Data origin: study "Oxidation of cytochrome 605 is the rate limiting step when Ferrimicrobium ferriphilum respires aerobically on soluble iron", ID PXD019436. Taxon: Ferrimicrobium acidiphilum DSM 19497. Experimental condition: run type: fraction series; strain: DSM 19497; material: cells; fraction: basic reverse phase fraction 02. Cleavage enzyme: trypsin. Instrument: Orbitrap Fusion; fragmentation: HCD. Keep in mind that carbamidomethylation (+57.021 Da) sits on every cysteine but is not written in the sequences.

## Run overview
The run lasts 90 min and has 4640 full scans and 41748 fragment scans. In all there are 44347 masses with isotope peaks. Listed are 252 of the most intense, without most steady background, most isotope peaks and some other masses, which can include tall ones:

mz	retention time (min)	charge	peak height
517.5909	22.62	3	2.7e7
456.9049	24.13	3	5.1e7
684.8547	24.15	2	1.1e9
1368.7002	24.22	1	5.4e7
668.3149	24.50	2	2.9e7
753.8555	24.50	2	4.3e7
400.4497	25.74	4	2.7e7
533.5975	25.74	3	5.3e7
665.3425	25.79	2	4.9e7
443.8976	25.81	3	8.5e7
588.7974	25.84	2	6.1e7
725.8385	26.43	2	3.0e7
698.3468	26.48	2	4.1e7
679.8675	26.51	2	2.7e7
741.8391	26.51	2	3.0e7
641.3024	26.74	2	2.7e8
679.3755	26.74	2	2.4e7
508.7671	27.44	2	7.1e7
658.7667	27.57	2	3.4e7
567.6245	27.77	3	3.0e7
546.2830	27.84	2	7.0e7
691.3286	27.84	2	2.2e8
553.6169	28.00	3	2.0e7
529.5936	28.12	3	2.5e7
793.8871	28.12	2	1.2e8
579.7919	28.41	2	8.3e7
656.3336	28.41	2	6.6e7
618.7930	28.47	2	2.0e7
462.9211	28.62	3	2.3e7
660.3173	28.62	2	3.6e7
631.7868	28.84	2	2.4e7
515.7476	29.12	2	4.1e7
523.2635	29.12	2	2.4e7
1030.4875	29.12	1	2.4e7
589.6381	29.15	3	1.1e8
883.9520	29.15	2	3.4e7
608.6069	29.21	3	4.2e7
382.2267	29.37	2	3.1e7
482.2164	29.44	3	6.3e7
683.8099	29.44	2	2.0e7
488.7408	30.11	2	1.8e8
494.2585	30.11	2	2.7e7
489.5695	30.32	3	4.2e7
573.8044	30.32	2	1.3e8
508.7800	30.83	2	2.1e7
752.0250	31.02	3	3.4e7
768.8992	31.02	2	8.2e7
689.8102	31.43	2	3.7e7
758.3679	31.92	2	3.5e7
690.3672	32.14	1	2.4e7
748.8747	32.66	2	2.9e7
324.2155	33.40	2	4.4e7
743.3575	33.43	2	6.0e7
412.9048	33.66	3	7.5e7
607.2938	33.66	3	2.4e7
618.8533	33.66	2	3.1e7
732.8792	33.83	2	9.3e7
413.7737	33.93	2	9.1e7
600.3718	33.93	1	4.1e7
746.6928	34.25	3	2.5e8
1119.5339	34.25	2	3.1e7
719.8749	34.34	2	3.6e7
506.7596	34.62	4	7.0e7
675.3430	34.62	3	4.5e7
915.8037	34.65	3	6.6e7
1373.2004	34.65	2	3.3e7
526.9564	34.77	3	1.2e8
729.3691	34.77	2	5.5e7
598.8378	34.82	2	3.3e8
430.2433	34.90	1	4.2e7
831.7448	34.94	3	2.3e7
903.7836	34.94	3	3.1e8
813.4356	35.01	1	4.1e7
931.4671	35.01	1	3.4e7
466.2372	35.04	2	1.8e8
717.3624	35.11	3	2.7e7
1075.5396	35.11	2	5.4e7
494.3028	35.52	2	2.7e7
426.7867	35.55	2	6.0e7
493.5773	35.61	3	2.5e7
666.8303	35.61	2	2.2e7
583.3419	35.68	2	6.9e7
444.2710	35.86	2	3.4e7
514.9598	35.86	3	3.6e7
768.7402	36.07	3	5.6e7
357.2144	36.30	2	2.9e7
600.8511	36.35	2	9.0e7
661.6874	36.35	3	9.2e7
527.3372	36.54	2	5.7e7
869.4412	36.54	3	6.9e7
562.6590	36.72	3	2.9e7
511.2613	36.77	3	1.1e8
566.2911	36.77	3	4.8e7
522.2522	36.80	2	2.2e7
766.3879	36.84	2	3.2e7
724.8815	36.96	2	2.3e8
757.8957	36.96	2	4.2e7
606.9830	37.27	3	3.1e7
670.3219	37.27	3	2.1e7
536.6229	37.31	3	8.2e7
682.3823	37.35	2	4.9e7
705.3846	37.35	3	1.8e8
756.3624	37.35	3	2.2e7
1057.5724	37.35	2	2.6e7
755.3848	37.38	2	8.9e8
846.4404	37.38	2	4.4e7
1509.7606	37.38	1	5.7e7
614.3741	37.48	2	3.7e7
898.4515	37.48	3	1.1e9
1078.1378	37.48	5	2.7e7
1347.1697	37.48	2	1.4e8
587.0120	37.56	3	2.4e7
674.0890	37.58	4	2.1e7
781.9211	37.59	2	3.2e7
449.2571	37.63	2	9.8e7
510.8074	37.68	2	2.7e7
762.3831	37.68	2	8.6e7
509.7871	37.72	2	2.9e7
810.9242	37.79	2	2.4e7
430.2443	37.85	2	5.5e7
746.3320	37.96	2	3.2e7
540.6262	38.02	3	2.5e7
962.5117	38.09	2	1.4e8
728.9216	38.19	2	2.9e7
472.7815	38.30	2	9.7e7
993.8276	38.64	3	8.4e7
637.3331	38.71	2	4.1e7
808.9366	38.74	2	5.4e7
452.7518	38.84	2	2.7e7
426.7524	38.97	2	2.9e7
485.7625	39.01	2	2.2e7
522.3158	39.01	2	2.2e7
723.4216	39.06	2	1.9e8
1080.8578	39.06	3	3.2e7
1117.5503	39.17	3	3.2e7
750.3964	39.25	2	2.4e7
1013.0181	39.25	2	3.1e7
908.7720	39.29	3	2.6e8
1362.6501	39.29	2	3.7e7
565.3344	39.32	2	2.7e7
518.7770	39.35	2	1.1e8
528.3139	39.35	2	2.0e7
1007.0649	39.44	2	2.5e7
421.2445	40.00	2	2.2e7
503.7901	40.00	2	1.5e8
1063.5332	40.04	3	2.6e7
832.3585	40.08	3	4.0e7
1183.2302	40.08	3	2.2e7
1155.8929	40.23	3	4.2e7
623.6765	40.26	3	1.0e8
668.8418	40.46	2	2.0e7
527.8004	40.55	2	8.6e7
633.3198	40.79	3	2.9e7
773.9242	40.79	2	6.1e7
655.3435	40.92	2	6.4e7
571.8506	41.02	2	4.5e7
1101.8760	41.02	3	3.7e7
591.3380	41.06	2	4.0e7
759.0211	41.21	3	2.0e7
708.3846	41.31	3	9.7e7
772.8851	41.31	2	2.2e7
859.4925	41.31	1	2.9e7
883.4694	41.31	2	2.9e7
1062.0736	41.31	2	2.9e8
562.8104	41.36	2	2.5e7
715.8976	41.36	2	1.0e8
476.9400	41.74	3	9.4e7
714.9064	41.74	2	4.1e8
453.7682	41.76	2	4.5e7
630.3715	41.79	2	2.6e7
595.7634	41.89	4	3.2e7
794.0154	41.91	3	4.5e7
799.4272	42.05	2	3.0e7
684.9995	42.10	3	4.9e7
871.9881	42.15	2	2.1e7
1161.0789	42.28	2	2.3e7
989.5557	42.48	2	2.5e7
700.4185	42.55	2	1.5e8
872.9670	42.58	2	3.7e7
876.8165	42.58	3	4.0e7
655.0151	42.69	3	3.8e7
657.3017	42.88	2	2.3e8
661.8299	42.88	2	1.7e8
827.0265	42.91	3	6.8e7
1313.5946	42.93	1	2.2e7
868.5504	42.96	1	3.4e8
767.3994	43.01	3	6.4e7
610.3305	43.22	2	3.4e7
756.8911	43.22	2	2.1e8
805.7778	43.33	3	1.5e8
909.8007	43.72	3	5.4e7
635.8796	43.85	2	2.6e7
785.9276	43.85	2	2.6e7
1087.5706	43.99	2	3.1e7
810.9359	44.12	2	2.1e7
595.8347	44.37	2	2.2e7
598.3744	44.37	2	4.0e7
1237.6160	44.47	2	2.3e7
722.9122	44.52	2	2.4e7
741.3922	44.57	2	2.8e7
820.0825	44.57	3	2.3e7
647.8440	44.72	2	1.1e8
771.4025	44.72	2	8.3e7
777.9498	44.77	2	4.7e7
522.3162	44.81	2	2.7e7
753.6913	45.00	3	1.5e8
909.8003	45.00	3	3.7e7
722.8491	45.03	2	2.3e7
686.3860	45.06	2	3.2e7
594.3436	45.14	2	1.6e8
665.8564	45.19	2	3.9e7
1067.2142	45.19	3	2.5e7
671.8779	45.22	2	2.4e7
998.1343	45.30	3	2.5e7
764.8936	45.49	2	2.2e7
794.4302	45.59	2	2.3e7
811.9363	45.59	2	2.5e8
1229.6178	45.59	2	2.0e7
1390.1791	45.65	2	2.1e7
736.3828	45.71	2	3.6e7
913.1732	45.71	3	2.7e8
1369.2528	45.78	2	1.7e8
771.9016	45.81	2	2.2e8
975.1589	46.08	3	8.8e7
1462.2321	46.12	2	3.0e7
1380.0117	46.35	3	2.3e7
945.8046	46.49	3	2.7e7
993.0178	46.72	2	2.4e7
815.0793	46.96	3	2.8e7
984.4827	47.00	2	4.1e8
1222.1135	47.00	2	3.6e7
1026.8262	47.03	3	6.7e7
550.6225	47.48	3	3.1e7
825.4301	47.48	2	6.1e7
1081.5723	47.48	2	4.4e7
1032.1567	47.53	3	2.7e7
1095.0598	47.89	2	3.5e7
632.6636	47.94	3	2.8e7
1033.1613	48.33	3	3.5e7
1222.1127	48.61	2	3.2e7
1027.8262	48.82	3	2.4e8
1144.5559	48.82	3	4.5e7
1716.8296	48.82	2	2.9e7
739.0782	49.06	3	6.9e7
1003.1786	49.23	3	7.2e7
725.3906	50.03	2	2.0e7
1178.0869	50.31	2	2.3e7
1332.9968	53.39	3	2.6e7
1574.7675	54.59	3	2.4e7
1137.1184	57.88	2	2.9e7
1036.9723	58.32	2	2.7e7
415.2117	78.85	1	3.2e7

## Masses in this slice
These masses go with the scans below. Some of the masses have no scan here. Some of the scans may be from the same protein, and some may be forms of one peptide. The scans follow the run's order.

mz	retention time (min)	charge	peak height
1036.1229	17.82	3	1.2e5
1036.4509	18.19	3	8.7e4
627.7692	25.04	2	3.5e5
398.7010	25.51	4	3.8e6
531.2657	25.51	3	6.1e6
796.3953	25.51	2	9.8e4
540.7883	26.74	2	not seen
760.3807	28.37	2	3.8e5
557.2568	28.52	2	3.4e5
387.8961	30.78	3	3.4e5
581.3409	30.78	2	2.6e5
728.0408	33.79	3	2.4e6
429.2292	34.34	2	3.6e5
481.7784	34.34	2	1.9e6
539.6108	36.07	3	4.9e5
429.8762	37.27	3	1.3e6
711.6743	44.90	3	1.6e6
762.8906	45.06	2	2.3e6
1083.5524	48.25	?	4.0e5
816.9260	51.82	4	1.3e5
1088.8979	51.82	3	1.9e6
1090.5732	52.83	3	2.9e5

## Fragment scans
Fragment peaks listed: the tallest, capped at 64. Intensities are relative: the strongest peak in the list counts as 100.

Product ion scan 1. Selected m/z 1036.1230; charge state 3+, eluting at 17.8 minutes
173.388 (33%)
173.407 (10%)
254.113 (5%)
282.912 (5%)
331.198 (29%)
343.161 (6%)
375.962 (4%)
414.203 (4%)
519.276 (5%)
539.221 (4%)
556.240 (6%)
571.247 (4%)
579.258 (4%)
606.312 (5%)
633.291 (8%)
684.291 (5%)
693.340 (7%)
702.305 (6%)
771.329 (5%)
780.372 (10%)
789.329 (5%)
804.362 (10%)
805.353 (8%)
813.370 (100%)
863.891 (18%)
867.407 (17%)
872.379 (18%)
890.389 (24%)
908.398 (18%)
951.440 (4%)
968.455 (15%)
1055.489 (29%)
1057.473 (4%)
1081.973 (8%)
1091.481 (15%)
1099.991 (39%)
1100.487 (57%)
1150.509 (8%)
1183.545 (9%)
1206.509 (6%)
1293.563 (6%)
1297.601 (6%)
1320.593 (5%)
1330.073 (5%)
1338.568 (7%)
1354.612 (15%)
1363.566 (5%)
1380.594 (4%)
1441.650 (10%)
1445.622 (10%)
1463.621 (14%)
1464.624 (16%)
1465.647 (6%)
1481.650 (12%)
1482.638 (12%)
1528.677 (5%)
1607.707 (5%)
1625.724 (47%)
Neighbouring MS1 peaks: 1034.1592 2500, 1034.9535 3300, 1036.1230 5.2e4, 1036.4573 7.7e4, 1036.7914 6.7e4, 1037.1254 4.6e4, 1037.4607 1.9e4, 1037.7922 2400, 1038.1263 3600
Annotation: y3 (331.198), y5 (519.276), y6 (606.312), y7 (693.340), y8 (780.372), y9 (867.407), y10 (968.455), y11 (1055.489), y12 (1183.545), y13 (1297.601), y14 (1354.612), y15 (1441.650), y16 (1528.677), y17 (1625.724), y17 2+ (813.370), y18 2+ (863.891), y23 2+ (1099.991), y24 2+ (1150.509), b8 (633.291), b11 (908.398), b15 (1293.563), b16 (1380.594), b17 (1481.650), y10-NH3 (951.440), y17-H2O (1607.707), y17-H2O 2+ (804.362), y23-NH3 2+ (1091.481), b4-H2O (343.161), b5-H2O (414.203), b9-H2O (702.305), b10-H2O (789.329), b11-H2O (890.389), b16-NH3 (1363.566), b17-H2O (1463.621), b17-NH3 (1464.624), int. PSSGNQ (571.247), y23 2+ iso1 (1100.487)
Best match: TSTAAGGSSSTPSNSSTPSSGNQSTSSSSSTPSK (very strong)
Source protein: Cytoskeleton protein RodZ-like C-terminal domain-containing protein (FEAC_01420, A0A0D8FY56)

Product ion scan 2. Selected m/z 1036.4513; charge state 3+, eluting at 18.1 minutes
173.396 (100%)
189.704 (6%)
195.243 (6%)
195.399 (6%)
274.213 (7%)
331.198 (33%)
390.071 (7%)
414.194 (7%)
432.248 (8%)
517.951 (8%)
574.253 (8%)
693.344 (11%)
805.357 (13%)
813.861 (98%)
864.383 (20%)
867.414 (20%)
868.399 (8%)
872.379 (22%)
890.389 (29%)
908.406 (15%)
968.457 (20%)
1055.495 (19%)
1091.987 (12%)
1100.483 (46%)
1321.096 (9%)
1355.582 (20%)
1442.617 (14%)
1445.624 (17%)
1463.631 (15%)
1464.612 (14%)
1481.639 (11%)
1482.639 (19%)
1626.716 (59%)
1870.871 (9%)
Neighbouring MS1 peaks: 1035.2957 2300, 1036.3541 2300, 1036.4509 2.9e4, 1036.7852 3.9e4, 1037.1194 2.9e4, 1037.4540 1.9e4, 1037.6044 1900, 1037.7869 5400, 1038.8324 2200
Annotation: y3 (331.198), y4 (432.248), y7 (693.344), y9 (867.414), y10 (968.457), y11 (1055.495), y14 (1355.582), y15 (1442.617), y17 (1626.716), y17 2+ (813.861), y18 2+ (864.383), y23 2+ (1100.483), b11 (908.406), b17 (1481.639), y17-NH3 2+ (805.357), b5-H2O (414.194), b11-H2O (890.389), b17-H2O (1463.631), b17-NH3 (1464.612), b17 iso1 (1482.639)
Best match: TSTAAGGSSSTPSNSSTPSSGN(deam)QSTSSSSSTPSK (weak); or TSTAAGGSSSTPSNSSTPSSGNQ(deam)STSSSSSTPSK (weak)
Positional isomers that this scan does not fully resolve.
Source protein: Cytoskeleton protein RodZ-like C-terminal domain-containing protein (FEAC_01420, A0A0D8FY56)

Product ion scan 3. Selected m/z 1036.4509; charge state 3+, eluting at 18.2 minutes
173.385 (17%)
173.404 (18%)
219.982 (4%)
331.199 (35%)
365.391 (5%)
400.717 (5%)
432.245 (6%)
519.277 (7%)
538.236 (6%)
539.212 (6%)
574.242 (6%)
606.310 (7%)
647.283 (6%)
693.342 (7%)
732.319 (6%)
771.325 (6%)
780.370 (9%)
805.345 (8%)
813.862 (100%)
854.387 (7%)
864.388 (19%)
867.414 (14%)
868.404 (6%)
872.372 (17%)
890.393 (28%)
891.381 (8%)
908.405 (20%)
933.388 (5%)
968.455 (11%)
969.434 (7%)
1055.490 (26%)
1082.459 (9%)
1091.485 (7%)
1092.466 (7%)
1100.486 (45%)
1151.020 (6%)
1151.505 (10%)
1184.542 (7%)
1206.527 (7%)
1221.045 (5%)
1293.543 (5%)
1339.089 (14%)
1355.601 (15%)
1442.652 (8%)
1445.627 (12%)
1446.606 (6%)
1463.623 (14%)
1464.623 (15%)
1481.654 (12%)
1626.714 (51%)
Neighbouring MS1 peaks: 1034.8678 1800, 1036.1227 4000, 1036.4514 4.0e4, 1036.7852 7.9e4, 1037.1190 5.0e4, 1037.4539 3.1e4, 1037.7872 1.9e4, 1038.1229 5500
Relative to scan 1, the neutral mass is about 0.98 Da heavier. Recurring here: scan 1's y3, y5, y6, y7, y8, y9, y10 and y11. Shifted by that mass, divided by the ion's charge: scan 1's y12 to 1184.542, y14 to 1355.601, y15 to 1442.652, y17 to 1626.714, y17 2+ to 813.862.
Annotation: y3 (331.199), y4 (432.245), y5 (519.277), y6 (606.310), y7 (693.342), y8 (780.370), y9 (867.414), y10 (968.455), y11 (1055.490), y12 (1184.542), y14 (1355.601), y15 (1442.652), y17 (1626.714), y17 2+ (813.862), y18 2+ (864.388), y23 2+ (1100.486), y24 2+ (1151.020), b11 (908.405), b13 (1092.466), b14 (1206.527), b15 (1293.543), b17 (1481.654), y17-NH3 2+ (805.345), y23-H2O 2+ (1091.485), b11-H2O (890.393), b17-H2O (1463.623), b17-NH3 (1464.623)
Best match: TSTAAGGSSSTPSNSSTPSSGNQ(deam)STSSSSSTPSK (strong); or TSTAAGGSSSTPSNSSTPSSGN(deam)QSTSSSSSTPSK (very weak)
Positional isomers that this scan does not fully resolve.
Source protein: Cytoskeleton protein RodZ-like C-terminal domain-containing protein (FEAC_01420, A0A0D8FY56)

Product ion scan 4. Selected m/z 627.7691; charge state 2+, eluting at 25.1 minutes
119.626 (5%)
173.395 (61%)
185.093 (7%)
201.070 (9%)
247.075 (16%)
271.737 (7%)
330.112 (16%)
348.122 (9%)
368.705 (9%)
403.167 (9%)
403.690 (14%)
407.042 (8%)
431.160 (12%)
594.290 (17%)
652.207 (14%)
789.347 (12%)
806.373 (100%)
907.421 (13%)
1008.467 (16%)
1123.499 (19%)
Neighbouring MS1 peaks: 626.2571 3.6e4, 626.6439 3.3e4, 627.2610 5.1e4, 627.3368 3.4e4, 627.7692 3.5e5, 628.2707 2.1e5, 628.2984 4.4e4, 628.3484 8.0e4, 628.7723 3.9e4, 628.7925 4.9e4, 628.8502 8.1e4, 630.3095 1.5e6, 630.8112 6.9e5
Annotation: y5 (594.290), y7 (806.373), y7 2+ (403.690), y8 (907.421), y9 (1008.467), y10 (1123.499), b2 (247.075), b3 (348.122), y7-NH3 (789.347), b3-H2O (330.112), b4-H2O (431.160)
Best match: MN(deam)TTPDGDFQK (very strong)
Source protein: Pyruvate dehydrogenase E1 component (aceE, A0A0D8FY29)

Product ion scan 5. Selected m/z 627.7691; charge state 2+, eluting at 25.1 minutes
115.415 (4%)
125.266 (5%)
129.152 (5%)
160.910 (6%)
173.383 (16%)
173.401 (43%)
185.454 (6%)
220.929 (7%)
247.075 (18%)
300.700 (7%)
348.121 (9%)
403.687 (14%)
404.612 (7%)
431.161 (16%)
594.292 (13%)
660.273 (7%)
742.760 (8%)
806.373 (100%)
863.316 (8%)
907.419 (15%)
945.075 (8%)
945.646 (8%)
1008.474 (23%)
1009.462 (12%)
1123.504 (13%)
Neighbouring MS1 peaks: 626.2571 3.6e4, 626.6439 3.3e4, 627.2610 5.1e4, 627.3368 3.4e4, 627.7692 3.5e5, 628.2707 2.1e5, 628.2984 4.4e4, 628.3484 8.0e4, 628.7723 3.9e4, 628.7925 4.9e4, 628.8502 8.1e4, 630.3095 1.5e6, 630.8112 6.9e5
Same precursor as scan 4 and at about the same time. The peaks in common include scan 4's b2, b3, y5, y7, y7 2+, y8, y9 and y10.
Annotation: y5 (594.292), y7 (806.373), y7 2+ (403.687), y8 (907.419), y9 (1008.474), y10 (1123.504), b2 (247.075), b3 (348.121), b4-H2O (431.161)
Best match: MN(deam)TTPDGDFQK (very strong)
Source protein: Pyruvate dehydrogenase E1 component (aceE, A0A0D8FY29)

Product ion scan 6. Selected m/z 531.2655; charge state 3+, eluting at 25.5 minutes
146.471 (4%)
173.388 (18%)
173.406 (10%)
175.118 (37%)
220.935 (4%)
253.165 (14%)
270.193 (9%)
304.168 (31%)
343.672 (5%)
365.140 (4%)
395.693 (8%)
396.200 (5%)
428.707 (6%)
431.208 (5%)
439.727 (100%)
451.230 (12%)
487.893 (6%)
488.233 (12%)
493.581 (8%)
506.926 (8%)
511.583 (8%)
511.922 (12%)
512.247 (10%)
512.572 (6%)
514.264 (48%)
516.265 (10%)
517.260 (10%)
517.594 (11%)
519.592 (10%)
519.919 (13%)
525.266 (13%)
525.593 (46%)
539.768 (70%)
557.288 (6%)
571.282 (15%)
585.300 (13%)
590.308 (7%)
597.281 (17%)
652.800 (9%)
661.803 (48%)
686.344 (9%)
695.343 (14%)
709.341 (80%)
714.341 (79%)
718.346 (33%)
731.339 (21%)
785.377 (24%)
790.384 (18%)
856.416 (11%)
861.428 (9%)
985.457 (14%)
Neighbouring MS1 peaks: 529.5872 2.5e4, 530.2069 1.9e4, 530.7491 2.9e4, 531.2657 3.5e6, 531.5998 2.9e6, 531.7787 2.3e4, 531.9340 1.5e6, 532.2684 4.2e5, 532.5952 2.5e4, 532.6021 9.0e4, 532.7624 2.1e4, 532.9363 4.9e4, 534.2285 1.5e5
Annotation: y1 (175.118), y3 (451.230), y4 2+ (304.168), y7 2+ (439.727), y9 2+ (539.768), y10 2+ (597.281), y11 2+ (661.803), b2 (270.193), b4 (514.264), b5 (585.300), b6 (714.341), b7 (785.377), b8 (856.416), b8 2+ (428.707), b9 (985.457), b10 2+ (571.282), b12 2+ (709.341), y4-NH3 (590.308), y6-NH3 (790.384), y6-NH3 2+ (395.693), y7-NH3 (861.428), y11-H2O 2+ (652.800), y12-NH3 2+ (731.339), b2-NH3 (253.165), a6 (686.344), precursor-H2O 3+ (525.266), precursor-NH3 3+ (525.593)
Best match: LREDAEAAERFER (very strong)
Source protein: Pyruvate dehydrogenase E1 component (aceE, A0A0D8FY29)

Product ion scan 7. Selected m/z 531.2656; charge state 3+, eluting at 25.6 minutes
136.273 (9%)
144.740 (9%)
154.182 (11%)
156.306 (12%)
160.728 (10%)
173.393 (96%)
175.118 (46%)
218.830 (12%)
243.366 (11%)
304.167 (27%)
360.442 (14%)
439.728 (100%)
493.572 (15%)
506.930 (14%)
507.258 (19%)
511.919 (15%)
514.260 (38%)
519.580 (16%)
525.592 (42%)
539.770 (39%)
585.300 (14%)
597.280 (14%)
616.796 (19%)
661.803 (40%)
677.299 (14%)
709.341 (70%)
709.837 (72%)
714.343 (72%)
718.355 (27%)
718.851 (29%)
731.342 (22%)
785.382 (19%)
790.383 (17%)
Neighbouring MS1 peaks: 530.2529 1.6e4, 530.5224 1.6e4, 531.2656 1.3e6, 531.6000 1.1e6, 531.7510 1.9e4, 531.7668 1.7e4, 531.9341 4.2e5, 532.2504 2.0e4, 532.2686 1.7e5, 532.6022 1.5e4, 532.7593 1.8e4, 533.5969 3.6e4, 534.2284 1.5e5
Same precursor as scan 6 and at about the same time. Shared peaks include that scan's b6, b7, b12 2+, y1, y7 2+, y9 2+, y10 2+ and y11 2+.
Annotation: y1 (175.118), y2 (304.167), y7 2+ (439.728), y9 2+ (539.770), y10 2+ (597.280), y11 2+ (661.803), y12 3+ (493.572), b4 (514.260), b5 (585.300), b6 (714.343), b7 (785.382), b12 2+ (709.341), y5-H2O (718.355), y6-NH3 (790.383), y12-NH3 2+ (731.342), precursor-NH3 3+ (525.592), b12 2+ iso1 (709.837)
Best match: LREDAEAAERFER (very strong)
Source protein: Pyruvate dehydrogenase E1 component (aceE, A0A0D8FY29)

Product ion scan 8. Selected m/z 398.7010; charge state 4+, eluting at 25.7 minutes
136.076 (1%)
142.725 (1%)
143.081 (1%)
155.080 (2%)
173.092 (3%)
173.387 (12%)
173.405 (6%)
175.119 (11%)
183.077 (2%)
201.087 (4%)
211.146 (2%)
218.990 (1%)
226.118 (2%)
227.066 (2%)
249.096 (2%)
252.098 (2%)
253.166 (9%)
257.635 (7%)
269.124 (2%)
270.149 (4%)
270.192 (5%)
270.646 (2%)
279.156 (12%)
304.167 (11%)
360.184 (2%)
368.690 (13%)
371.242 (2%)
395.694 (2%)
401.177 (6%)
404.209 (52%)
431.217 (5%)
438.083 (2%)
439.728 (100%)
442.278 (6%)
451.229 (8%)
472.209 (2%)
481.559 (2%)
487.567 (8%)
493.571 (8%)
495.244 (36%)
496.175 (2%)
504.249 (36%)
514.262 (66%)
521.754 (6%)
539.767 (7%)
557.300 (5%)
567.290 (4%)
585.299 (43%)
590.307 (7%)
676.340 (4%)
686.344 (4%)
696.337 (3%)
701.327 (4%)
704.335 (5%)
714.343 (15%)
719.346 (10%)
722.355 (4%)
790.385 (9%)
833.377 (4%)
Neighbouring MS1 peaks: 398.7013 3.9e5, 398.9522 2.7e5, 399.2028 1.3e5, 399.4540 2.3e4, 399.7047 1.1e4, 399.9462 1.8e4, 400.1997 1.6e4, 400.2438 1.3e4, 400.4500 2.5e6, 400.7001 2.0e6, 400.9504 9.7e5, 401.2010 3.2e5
The same neutral mass as scan 7, in a different charge state and at about the same time. Shared peaks include that scan's b4, b5, b6, y1, y7 2+, y9 2+ and y12 3+.
Annotation: y1 (175.119), y3 (451.229), y3 2+ (226.118), y5 2+ (368.690), y6 2+ (404.209), y7 2+ (439.728), y8 2+ (504.249), y9 2+ (539.767), y9 3+ (360.184), y12 3+ (493.571), b2 (270.192), b4 (514.262), b4 2+ (257.635), b5 (585.299), b6 (714.343), y4-NH3 (590.307), y5-NH3 (719.346), y6-NH3 (790.385), y6-NH3 2+ (395.694), y7-NH3 2+ (431.217), y8-H2O 2+ (495.244), b2-NH3 (253.166), b5-H2O (567.290), b6-H2O (696.337), a3 (371.242), a5 (557.300), a6 (686.344), int. AA (143.081), int. AE-CO (173.092), int. AE-H2O (183.077), int. AE (201.087), int. RED (401.177)
Best match: LREDAEAAERFER (very strong)
Source protein: Pyruvate dehydrogenase E1 component (aceE, A0A0D8FY29)

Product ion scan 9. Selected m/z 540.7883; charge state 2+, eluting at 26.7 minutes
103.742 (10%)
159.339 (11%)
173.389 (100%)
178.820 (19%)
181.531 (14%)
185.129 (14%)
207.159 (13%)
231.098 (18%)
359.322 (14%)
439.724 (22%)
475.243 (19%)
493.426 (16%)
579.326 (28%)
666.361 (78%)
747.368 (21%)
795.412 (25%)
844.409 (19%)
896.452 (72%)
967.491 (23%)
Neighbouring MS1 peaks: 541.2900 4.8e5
Annotation: y5 (579.326), y6 (666.361), y7 (795.412), y8 (896.452), y9 (967.491), b2 (185.129), y8-H2O 2+ (439.724), y9-H2O 2+ (475.243), int. TE (231.098)
Best match: LATESGAYIR (very strong)
Source protein: Pyruvate dehydrogenase E1 component (aceE, A0A0D8FY29)

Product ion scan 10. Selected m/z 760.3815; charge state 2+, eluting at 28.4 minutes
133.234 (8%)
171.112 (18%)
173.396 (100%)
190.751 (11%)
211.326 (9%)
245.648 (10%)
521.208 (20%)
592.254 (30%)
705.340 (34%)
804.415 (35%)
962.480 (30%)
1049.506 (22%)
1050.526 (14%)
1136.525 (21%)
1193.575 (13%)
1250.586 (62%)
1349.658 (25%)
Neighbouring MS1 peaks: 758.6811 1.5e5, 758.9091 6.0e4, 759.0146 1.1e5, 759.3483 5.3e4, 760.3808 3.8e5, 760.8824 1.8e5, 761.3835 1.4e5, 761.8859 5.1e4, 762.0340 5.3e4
Annotation: y12 (1250.586), y13 (1349.658), b2 (171.112)
Best match: IGVMYGSPEVTPGGR (very weak)
Source protein: Protein RecA (recA, A0A0D8FYH6), if the peptide is right

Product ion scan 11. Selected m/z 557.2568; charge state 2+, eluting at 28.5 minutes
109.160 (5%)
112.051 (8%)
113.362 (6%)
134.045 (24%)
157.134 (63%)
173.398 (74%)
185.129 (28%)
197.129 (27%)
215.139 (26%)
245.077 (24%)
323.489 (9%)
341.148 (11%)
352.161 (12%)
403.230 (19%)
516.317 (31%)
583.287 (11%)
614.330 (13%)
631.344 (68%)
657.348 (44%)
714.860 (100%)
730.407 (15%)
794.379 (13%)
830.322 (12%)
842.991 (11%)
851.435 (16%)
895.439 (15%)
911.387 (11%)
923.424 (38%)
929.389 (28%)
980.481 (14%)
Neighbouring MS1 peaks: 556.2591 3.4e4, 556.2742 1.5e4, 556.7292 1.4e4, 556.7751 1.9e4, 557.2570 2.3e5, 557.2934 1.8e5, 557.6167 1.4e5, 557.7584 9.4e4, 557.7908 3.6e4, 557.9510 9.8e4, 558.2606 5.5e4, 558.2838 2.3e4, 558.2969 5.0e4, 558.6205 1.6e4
Annotation: y1 (134.045), y7 (830.322), y8 (929.389), b2 (185.129), b8 (851.435), b9 (980.481), y2-H2O (245.077), y8-H2O (911.387), b6-H2O (631.344), a2 (157.134), int. VDH (352.161)
Best match: ALVDHLSDED (moderate)
Source protein: Pyruvate dehydrogenase E1 component (aceE, A0A0D8FY29), if the peptide is right

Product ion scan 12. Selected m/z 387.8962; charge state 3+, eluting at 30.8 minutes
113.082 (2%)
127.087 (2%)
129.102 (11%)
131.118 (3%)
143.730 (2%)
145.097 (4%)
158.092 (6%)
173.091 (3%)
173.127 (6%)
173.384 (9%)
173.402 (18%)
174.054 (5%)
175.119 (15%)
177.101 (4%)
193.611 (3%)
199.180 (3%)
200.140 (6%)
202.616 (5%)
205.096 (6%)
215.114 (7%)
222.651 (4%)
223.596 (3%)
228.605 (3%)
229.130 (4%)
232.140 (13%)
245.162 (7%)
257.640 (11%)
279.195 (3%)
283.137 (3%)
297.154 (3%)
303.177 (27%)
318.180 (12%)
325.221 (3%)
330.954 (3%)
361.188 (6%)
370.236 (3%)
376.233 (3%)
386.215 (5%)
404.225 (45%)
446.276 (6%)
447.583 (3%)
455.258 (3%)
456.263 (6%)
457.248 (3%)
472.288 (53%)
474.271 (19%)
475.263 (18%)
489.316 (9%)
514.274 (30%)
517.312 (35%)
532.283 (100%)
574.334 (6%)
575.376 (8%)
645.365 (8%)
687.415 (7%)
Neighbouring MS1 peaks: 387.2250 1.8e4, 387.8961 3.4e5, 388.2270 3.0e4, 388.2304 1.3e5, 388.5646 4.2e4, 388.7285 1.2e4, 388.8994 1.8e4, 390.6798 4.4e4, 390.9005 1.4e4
Annotation: y1 (175.119), y2 (232.140), y3 (303.177), y5 (475.263), y6 (532.283), y7 (645.365), b2 (200.140), b4 (404.225), b4 2+ (202.616), b5 (517.312), b7 (687.415), y1-NH3 (158.092), y2-NH3 (215.114), y5-H2O (457.248), y5-H2O 2+ (229.130), y6-H2O (514.274), y6-H2O 2+ (257.640), b4-H2O (386.215), b4-H2O 2+ (193.611), a4 (376.233), a5 (489.316), int. AT-CO (145.097), int. AT (173.091), int. GF-CO (177.101), int. GF (205.096), int. GFL (318.180), int. KGFL (446.276)
Best match: AKGFLIGATAGR (very strong)
Source protein: Pyruvate dehydrogenase E1 component (aceE, A0A0D8FY29)

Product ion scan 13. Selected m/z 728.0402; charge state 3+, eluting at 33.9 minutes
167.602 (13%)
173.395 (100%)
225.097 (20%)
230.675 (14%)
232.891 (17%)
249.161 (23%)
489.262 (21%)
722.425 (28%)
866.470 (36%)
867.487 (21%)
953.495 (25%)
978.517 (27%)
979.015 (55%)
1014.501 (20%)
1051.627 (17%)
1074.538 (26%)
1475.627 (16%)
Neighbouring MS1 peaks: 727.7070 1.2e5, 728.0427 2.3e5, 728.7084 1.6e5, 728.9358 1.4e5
Annotation: y7 (722.425), y9 (866.470), y19 2+ (953.495), b10 (1074.538), b19 2+ (978.517), y10-NH3 2+ (489.262), a2 (249.161), b19 2+ iso1 (979.015)
Best match: LYAAYHAAVNNQGSPTAILAH (strong)
Source protein: Pyruvate dehydrogenase E1 component (aceE, A0A0D8FY29)

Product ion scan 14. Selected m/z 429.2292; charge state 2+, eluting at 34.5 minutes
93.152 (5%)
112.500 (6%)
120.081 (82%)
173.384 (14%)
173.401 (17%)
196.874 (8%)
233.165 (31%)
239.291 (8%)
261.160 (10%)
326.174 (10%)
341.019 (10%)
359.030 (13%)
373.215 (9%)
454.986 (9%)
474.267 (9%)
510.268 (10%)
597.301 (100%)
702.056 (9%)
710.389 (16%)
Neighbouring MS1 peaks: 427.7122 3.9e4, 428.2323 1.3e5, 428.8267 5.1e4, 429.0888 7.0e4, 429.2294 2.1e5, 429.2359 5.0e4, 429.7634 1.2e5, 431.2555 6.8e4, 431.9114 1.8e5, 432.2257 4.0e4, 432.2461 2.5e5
Annotation: y4 (510.268), y5 (597.301), y6 (710.389), b2 (261.160), a2 (233.165), immonium F (120.081)
Best match: FLSFSTR (very strong)
Source protein: 2',5' RNA ligase family (FEAC_06740, A0A0D8FWA0)

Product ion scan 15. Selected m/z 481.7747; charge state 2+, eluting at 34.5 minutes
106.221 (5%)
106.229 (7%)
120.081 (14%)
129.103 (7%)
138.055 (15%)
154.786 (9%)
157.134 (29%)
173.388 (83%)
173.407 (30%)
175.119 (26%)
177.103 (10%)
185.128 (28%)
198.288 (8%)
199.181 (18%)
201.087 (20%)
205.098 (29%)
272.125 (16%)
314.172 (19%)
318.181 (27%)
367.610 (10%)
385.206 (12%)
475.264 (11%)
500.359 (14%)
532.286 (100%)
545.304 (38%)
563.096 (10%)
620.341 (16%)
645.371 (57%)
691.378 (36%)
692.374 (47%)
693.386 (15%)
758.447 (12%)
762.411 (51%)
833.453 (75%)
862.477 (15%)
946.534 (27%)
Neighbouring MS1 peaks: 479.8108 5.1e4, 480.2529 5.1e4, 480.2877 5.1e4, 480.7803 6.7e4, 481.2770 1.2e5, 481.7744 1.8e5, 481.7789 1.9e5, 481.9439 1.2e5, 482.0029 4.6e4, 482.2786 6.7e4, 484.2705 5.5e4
Relative to scan 12, the neutral mass is about 199.13 Da lighter. The peaks in common include scan 12's y1, y5, y6 and y7. Moved by the same mass: scan 12's b4 to 205.098 (b2 here), b5 to 318.181 (b3 here).
Annotation: y1 (175.119), y5 (475.264), y6 (532.286), y7 (645.371), y8 (758.447), b2 (205.098), b3 (318.181), a2 (177.103), immonium F (120.081)
Best match: GFLIGATAGR (very strong)
Source protein: Pyruvate dehydrogenase E1 component (aceE, A0A0D8FY29)

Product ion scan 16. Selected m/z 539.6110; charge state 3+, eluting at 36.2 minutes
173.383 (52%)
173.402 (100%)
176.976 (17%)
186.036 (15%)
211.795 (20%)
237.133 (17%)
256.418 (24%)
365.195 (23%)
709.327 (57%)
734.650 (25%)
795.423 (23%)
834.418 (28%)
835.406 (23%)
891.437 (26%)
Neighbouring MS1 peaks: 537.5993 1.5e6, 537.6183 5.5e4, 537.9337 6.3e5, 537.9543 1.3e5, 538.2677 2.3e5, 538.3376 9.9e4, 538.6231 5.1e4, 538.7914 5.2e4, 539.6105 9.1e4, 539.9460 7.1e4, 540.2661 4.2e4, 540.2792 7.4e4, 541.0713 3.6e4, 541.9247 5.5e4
Annotation: y7 (709.327), b2 (237.133), b3 (365.195), b7 (795.423), y9-H2O (891.437)
Best match: VHQPFVSLGTDGFGR (strong)
Source protein: Pyruvate dehydrogenase E1 component (aceE, A0A0D8FY29)

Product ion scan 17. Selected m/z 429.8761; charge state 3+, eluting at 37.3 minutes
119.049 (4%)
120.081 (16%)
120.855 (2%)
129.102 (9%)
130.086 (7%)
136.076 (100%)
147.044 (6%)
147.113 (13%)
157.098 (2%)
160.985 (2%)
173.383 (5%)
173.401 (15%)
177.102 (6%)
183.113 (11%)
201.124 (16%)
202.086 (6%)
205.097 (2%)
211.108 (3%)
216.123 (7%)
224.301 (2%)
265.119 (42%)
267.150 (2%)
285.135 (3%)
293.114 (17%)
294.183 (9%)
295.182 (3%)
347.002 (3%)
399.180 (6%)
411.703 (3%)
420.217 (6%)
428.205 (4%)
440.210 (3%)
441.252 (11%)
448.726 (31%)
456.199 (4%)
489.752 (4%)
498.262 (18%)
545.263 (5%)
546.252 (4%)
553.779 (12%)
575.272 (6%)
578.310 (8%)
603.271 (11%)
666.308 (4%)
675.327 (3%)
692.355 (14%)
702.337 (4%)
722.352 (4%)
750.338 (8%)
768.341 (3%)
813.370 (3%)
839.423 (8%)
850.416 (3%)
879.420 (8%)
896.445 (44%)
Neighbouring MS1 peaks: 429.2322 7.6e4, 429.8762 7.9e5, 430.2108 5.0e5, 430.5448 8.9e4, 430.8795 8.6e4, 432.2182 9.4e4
Annotation: y1 (147.113), y2 (294.183), y3 (441.252), y4 (578.310), y5 (692.355), y6 (839.423), y6 2+ (420.217), y7 (896.445), y7 2+ (448.726), y8 2+ (498.262), b2 (293.114), y1-H2O (129.102), y1-NH3 (130.086), y5-NH3 (675.327), y6-NH3 2+ (411.703), y7-NH3 (879.420), y7-NH3 2+ (440.210), y8-NH3 2+ (489.752), y9-H2O 2+ (553.779), a2 (265.119), int. VG (157.098), int. GF-CO (177.102), int. GF (205.097), int. HF (285.135), int. FNH (399.180), int. GFNH (456.199), int. FNHF (546.252), immonium F (120.081), immonium Y (136.076)
Best match: YEVGFNHFFK (very strong)
Source protein: Pyruvate dehydrogenase E1 component (aceE, A0A0D8FY29)

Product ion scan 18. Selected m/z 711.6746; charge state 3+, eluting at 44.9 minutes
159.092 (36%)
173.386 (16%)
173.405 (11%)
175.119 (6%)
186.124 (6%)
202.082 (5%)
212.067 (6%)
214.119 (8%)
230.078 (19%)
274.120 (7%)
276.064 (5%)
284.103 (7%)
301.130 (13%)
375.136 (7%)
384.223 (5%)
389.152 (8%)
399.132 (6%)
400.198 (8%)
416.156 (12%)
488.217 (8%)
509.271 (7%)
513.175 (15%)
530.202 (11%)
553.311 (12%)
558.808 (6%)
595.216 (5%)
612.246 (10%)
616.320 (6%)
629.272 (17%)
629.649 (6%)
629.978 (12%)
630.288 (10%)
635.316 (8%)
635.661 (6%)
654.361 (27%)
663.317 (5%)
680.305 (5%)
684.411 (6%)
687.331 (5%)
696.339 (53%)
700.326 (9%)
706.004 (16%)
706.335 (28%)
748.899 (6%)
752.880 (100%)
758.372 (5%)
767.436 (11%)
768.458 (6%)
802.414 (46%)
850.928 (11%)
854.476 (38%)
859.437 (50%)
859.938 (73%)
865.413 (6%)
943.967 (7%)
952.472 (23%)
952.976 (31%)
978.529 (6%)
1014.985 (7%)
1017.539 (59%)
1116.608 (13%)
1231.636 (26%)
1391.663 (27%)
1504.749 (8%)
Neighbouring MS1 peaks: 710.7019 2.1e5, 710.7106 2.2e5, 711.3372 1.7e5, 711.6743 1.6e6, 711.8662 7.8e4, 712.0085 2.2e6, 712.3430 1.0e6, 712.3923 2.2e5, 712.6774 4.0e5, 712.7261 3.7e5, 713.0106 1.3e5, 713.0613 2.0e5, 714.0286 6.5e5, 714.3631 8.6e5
Annotation: y1 (175.119), y4 (553.311), y5 (654.361), y6 (767.436), y6 2+ (384.223), y7 (854.476), y8 (1017.539), y8 2+ (509.271), y9 (1116.608), y9 2+ (558.808), y10 (1231.636), y10 2+ (616.320), y11 (1391.663), y11 2+ (696.339), y12 (1504.749), y12 2+ (752.880), y13 2+ (802.414), y14 2+ (859.437), y15 2+ (952.472), y15 3+ (635.316), b2 (230.078), b3 (416.156), b4 (530.202), b5 (629.272), y11-H2O 2+ (687.331), y14-NH3 2+ (850.928), y15-NH3 2+ (943.967), b2-H2O (212.067), b3-NH3 (399.132), b4-NH3 (513.175), b5-NH3 (612.246), a2 (202.082), precursor-NH3 3+ (706.004), int. NV-CO (186.124), int. NV (214.119), int. IC (274.120), int. CD (276.064), int. NW (301.130), int. CDV (375.136), int. ICD (389.152), int. WNV (400.198), int. VICD (488.217), immonium W (159.092), precursor-NH3 3+ iso1 (706.335), y14 2+ iso1 (859.938), y15 2+ iso1 (952.976)
Best match: DNWNVICDVYSITSYKR (very strong)
Source protein: Pyruvate dehydrogenase E1 component (aceE, A0A0D8FY29)

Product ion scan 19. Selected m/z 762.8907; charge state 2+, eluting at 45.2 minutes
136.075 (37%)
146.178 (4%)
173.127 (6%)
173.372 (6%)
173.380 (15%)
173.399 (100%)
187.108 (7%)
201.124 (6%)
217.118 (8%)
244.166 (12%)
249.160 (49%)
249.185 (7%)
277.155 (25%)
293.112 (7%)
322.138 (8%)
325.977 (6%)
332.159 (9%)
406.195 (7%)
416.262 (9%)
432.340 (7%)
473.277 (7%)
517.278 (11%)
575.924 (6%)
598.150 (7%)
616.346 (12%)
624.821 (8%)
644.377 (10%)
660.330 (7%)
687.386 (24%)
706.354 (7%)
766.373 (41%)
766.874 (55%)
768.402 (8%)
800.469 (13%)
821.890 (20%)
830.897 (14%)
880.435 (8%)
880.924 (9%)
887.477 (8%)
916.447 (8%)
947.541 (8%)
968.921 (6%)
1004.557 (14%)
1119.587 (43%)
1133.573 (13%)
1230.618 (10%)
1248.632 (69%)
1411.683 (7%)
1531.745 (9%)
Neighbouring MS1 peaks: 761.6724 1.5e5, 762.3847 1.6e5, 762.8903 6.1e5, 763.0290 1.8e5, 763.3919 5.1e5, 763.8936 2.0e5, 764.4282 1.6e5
Annotation: y2 (244.166), y4 (517.278), y5 (616.346), y6 (687.386), y7 (800.469), y8 (947.541), y9 (1004.557), y10 (1119.587), y11 (1248.632), y11 2+ (624.821), y12 (1411.683), y12 2+ (706.354), b2 (277.155), b3 (406.195), y11-H2O (1230.618), a2 (249.160), int. VS (187.108), int. YE (293.112), immonium Y (136.075)
Best match: LYEN(deam)GFLAVSWPK (very strong)
Source protein: Acryloyl-CoA reductase (NADH) (acrC, A0A0D8FYG6)

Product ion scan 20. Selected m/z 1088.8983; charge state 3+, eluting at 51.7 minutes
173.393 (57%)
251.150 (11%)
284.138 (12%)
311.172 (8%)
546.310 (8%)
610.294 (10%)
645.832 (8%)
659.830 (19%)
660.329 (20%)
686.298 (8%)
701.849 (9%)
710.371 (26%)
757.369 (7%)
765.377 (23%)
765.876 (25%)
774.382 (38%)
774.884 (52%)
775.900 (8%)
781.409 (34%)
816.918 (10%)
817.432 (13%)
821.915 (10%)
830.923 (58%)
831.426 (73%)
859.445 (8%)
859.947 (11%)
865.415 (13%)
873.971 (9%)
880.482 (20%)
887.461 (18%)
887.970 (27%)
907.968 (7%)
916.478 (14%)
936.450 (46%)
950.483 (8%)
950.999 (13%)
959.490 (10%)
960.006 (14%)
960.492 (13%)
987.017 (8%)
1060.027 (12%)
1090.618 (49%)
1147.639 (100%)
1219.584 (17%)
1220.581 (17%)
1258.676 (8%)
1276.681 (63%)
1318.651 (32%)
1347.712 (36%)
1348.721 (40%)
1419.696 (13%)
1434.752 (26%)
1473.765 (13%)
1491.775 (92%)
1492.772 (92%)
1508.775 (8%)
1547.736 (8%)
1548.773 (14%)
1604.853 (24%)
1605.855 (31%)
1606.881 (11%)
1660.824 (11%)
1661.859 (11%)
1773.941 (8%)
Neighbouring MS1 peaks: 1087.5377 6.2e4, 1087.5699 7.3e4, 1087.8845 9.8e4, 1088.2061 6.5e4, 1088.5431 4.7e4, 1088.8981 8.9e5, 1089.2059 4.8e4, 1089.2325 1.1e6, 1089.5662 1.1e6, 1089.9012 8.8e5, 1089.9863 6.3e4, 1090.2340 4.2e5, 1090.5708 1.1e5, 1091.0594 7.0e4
Annotation: y6 (710.371), y7 (781.409), y8 (880.482), y10 (1090.618), y11 (1147.639), y12 (1276.681), y13 (1347.712), y14 (1434.752), y15 (1491.775), y16 (1604.853), b2 (251.150), b8 (865.415), b9 (936.450), b11 (1219.584), b11 2+ (610.294), b12 (1318.651), b12 2+ (659.830), b13 (1419.696), b14 (1547.736), b14 2+ (774.382), b15 (1660.824), b15 2+ (830.923), b16 (1773.941), b16 2+ (887.461), b18 2+ (959.490), y12-H2O (1258.676), y15-H2O (1473.765), b14-H2O 2+ (765.377), b14-NH3 2+ (765.876), b15-H2O 2+ (821.915), b18-H2O 2+ (950.483), int. PW (284.138), b12 2+ iso1 (660.329), b14 2+ iso1 (774.884), b15 2+ iso1 (831.426), b11 iso1 (1220.581), y13 iso1 (1348.721), y15 iso1 (1492.772), y16 iso1 (1605.855)
Best match: LHPGETTEAPWVTQLLGSAEGPIVATTDFVK (very strong)
Source protein: Pyruvate dehydrogenase E1 component (aceE, A0A0D8FY29)

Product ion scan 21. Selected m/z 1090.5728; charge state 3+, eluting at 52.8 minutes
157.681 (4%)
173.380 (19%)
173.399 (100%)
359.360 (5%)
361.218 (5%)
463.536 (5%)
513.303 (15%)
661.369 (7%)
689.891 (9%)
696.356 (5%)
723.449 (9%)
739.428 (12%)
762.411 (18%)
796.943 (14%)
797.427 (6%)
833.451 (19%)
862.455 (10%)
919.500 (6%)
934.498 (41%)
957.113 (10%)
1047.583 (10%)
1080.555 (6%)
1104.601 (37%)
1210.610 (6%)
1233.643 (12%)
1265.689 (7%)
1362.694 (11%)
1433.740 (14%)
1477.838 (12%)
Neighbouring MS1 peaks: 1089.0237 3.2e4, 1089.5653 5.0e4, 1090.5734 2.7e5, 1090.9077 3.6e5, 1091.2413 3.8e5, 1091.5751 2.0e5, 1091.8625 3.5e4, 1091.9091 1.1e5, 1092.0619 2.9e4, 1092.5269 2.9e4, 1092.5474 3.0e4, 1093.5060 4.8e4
Annotation: y3 (361.218), y6 (661.369), y7 (762.411), y8 (833.451), y9 (934.498), y10 (1047.583), y11 (1104.601), y12 (1233.643), y13 (1362.694), y14 (1433.740), b5 (513.303), b7 (723.449), b12 (1265.689), b14 (1477.838)
Best match: LISQAPISAQQQLVDMLAEEGITATQATVSR (strong)
Source protein: Arginine repressor (argR, A0A0D8FPX9)

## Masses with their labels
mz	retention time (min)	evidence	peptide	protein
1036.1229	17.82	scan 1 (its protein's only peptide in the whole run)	TSTAAGGSSSTPSNSSTPSSGNQSTSSSSSTPSK	Cytoskeleton protein RodZ-like C-terminal domain-containing protein (A0A0D8FY56) (rests on one peptide)
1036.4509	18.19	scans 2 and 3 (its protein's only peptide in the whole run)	TSTAAGGSSSTPSNSSTPSSGNQ(deam)STSSSSSTPSK (site uncertain)	Cytoskeleton protein RodZ-like C-terminal domain-containing protein (A0A0D8FY56) (rests on one peptide)
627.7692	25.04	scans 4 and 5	MN(deam)TTPDGDFQK	aceE
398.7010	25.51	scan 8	LREDAEAAERFER	aceE
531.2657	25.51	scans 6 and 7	LREDAEAAERFER	aceE
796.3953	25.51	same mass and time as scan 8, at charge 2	LREDAEAAERFER	aceE
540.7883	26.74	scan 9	LATESGAYIR	aceE
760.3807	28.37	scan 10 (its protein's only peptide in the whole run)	IGVMYGSPEVTPGGR (only a guess)	recA, if the peptide is right (rests on one peptide)
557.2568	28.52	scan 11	ALVDHLSDED (uncertain)	aceE, if the peptide is right
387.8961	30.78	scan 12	AKGFLIGATAGR	aceE
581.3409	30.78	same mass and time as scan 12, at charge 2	AKGFLIGATAGR	aceE
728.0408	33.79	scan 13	LYAAYHAAVNNQGSPTAILAH	aceE
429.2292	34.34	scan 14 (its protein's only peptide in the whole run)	FLSFSTR	2',5' RNA ligase family (A0A0D8FWA0) (rests on one peptide)
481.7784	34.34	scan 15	GFLIGATAGR	aceE
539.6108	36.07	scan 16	VHQPFVSLGTDGFGR	aceE
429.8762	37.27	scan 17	YEVGFNHFFK	aceE
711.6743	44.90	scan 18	DNWNVICDVYSITSYKR	aceE
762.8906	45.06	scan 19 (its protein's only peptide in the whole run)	LYEN(deam)GFLAVSWPK	acrC (rests on one peptide)
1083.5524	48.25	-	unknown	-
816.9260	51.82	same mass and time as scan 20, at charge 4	LHPGETTEAPWVTQLLGSAEGPIVATTDFVK	aceE
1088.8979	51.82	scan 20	LHPGETTEAPWVTQLLGSAEGPIVATTDFVK	aceE
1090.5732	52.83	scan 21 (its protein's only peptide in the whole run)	LISQAPISAQQQLVDMLAEEGITATQATVSR	argR (rests on one peptide)

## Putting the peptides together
- Scans 4, 5, 6, 7, 8, 9, 12, 13, 15, 16, 17, 18 and 20: 10 peptides of Pyruvate dehydrogenase E1 component (aceE, A0A0D8FY29). These scans cover residues 171-180, 368-388, 423-443, 677-688, 824-884 and 894-908 of its 963 residues. Scan 11 may belong here too.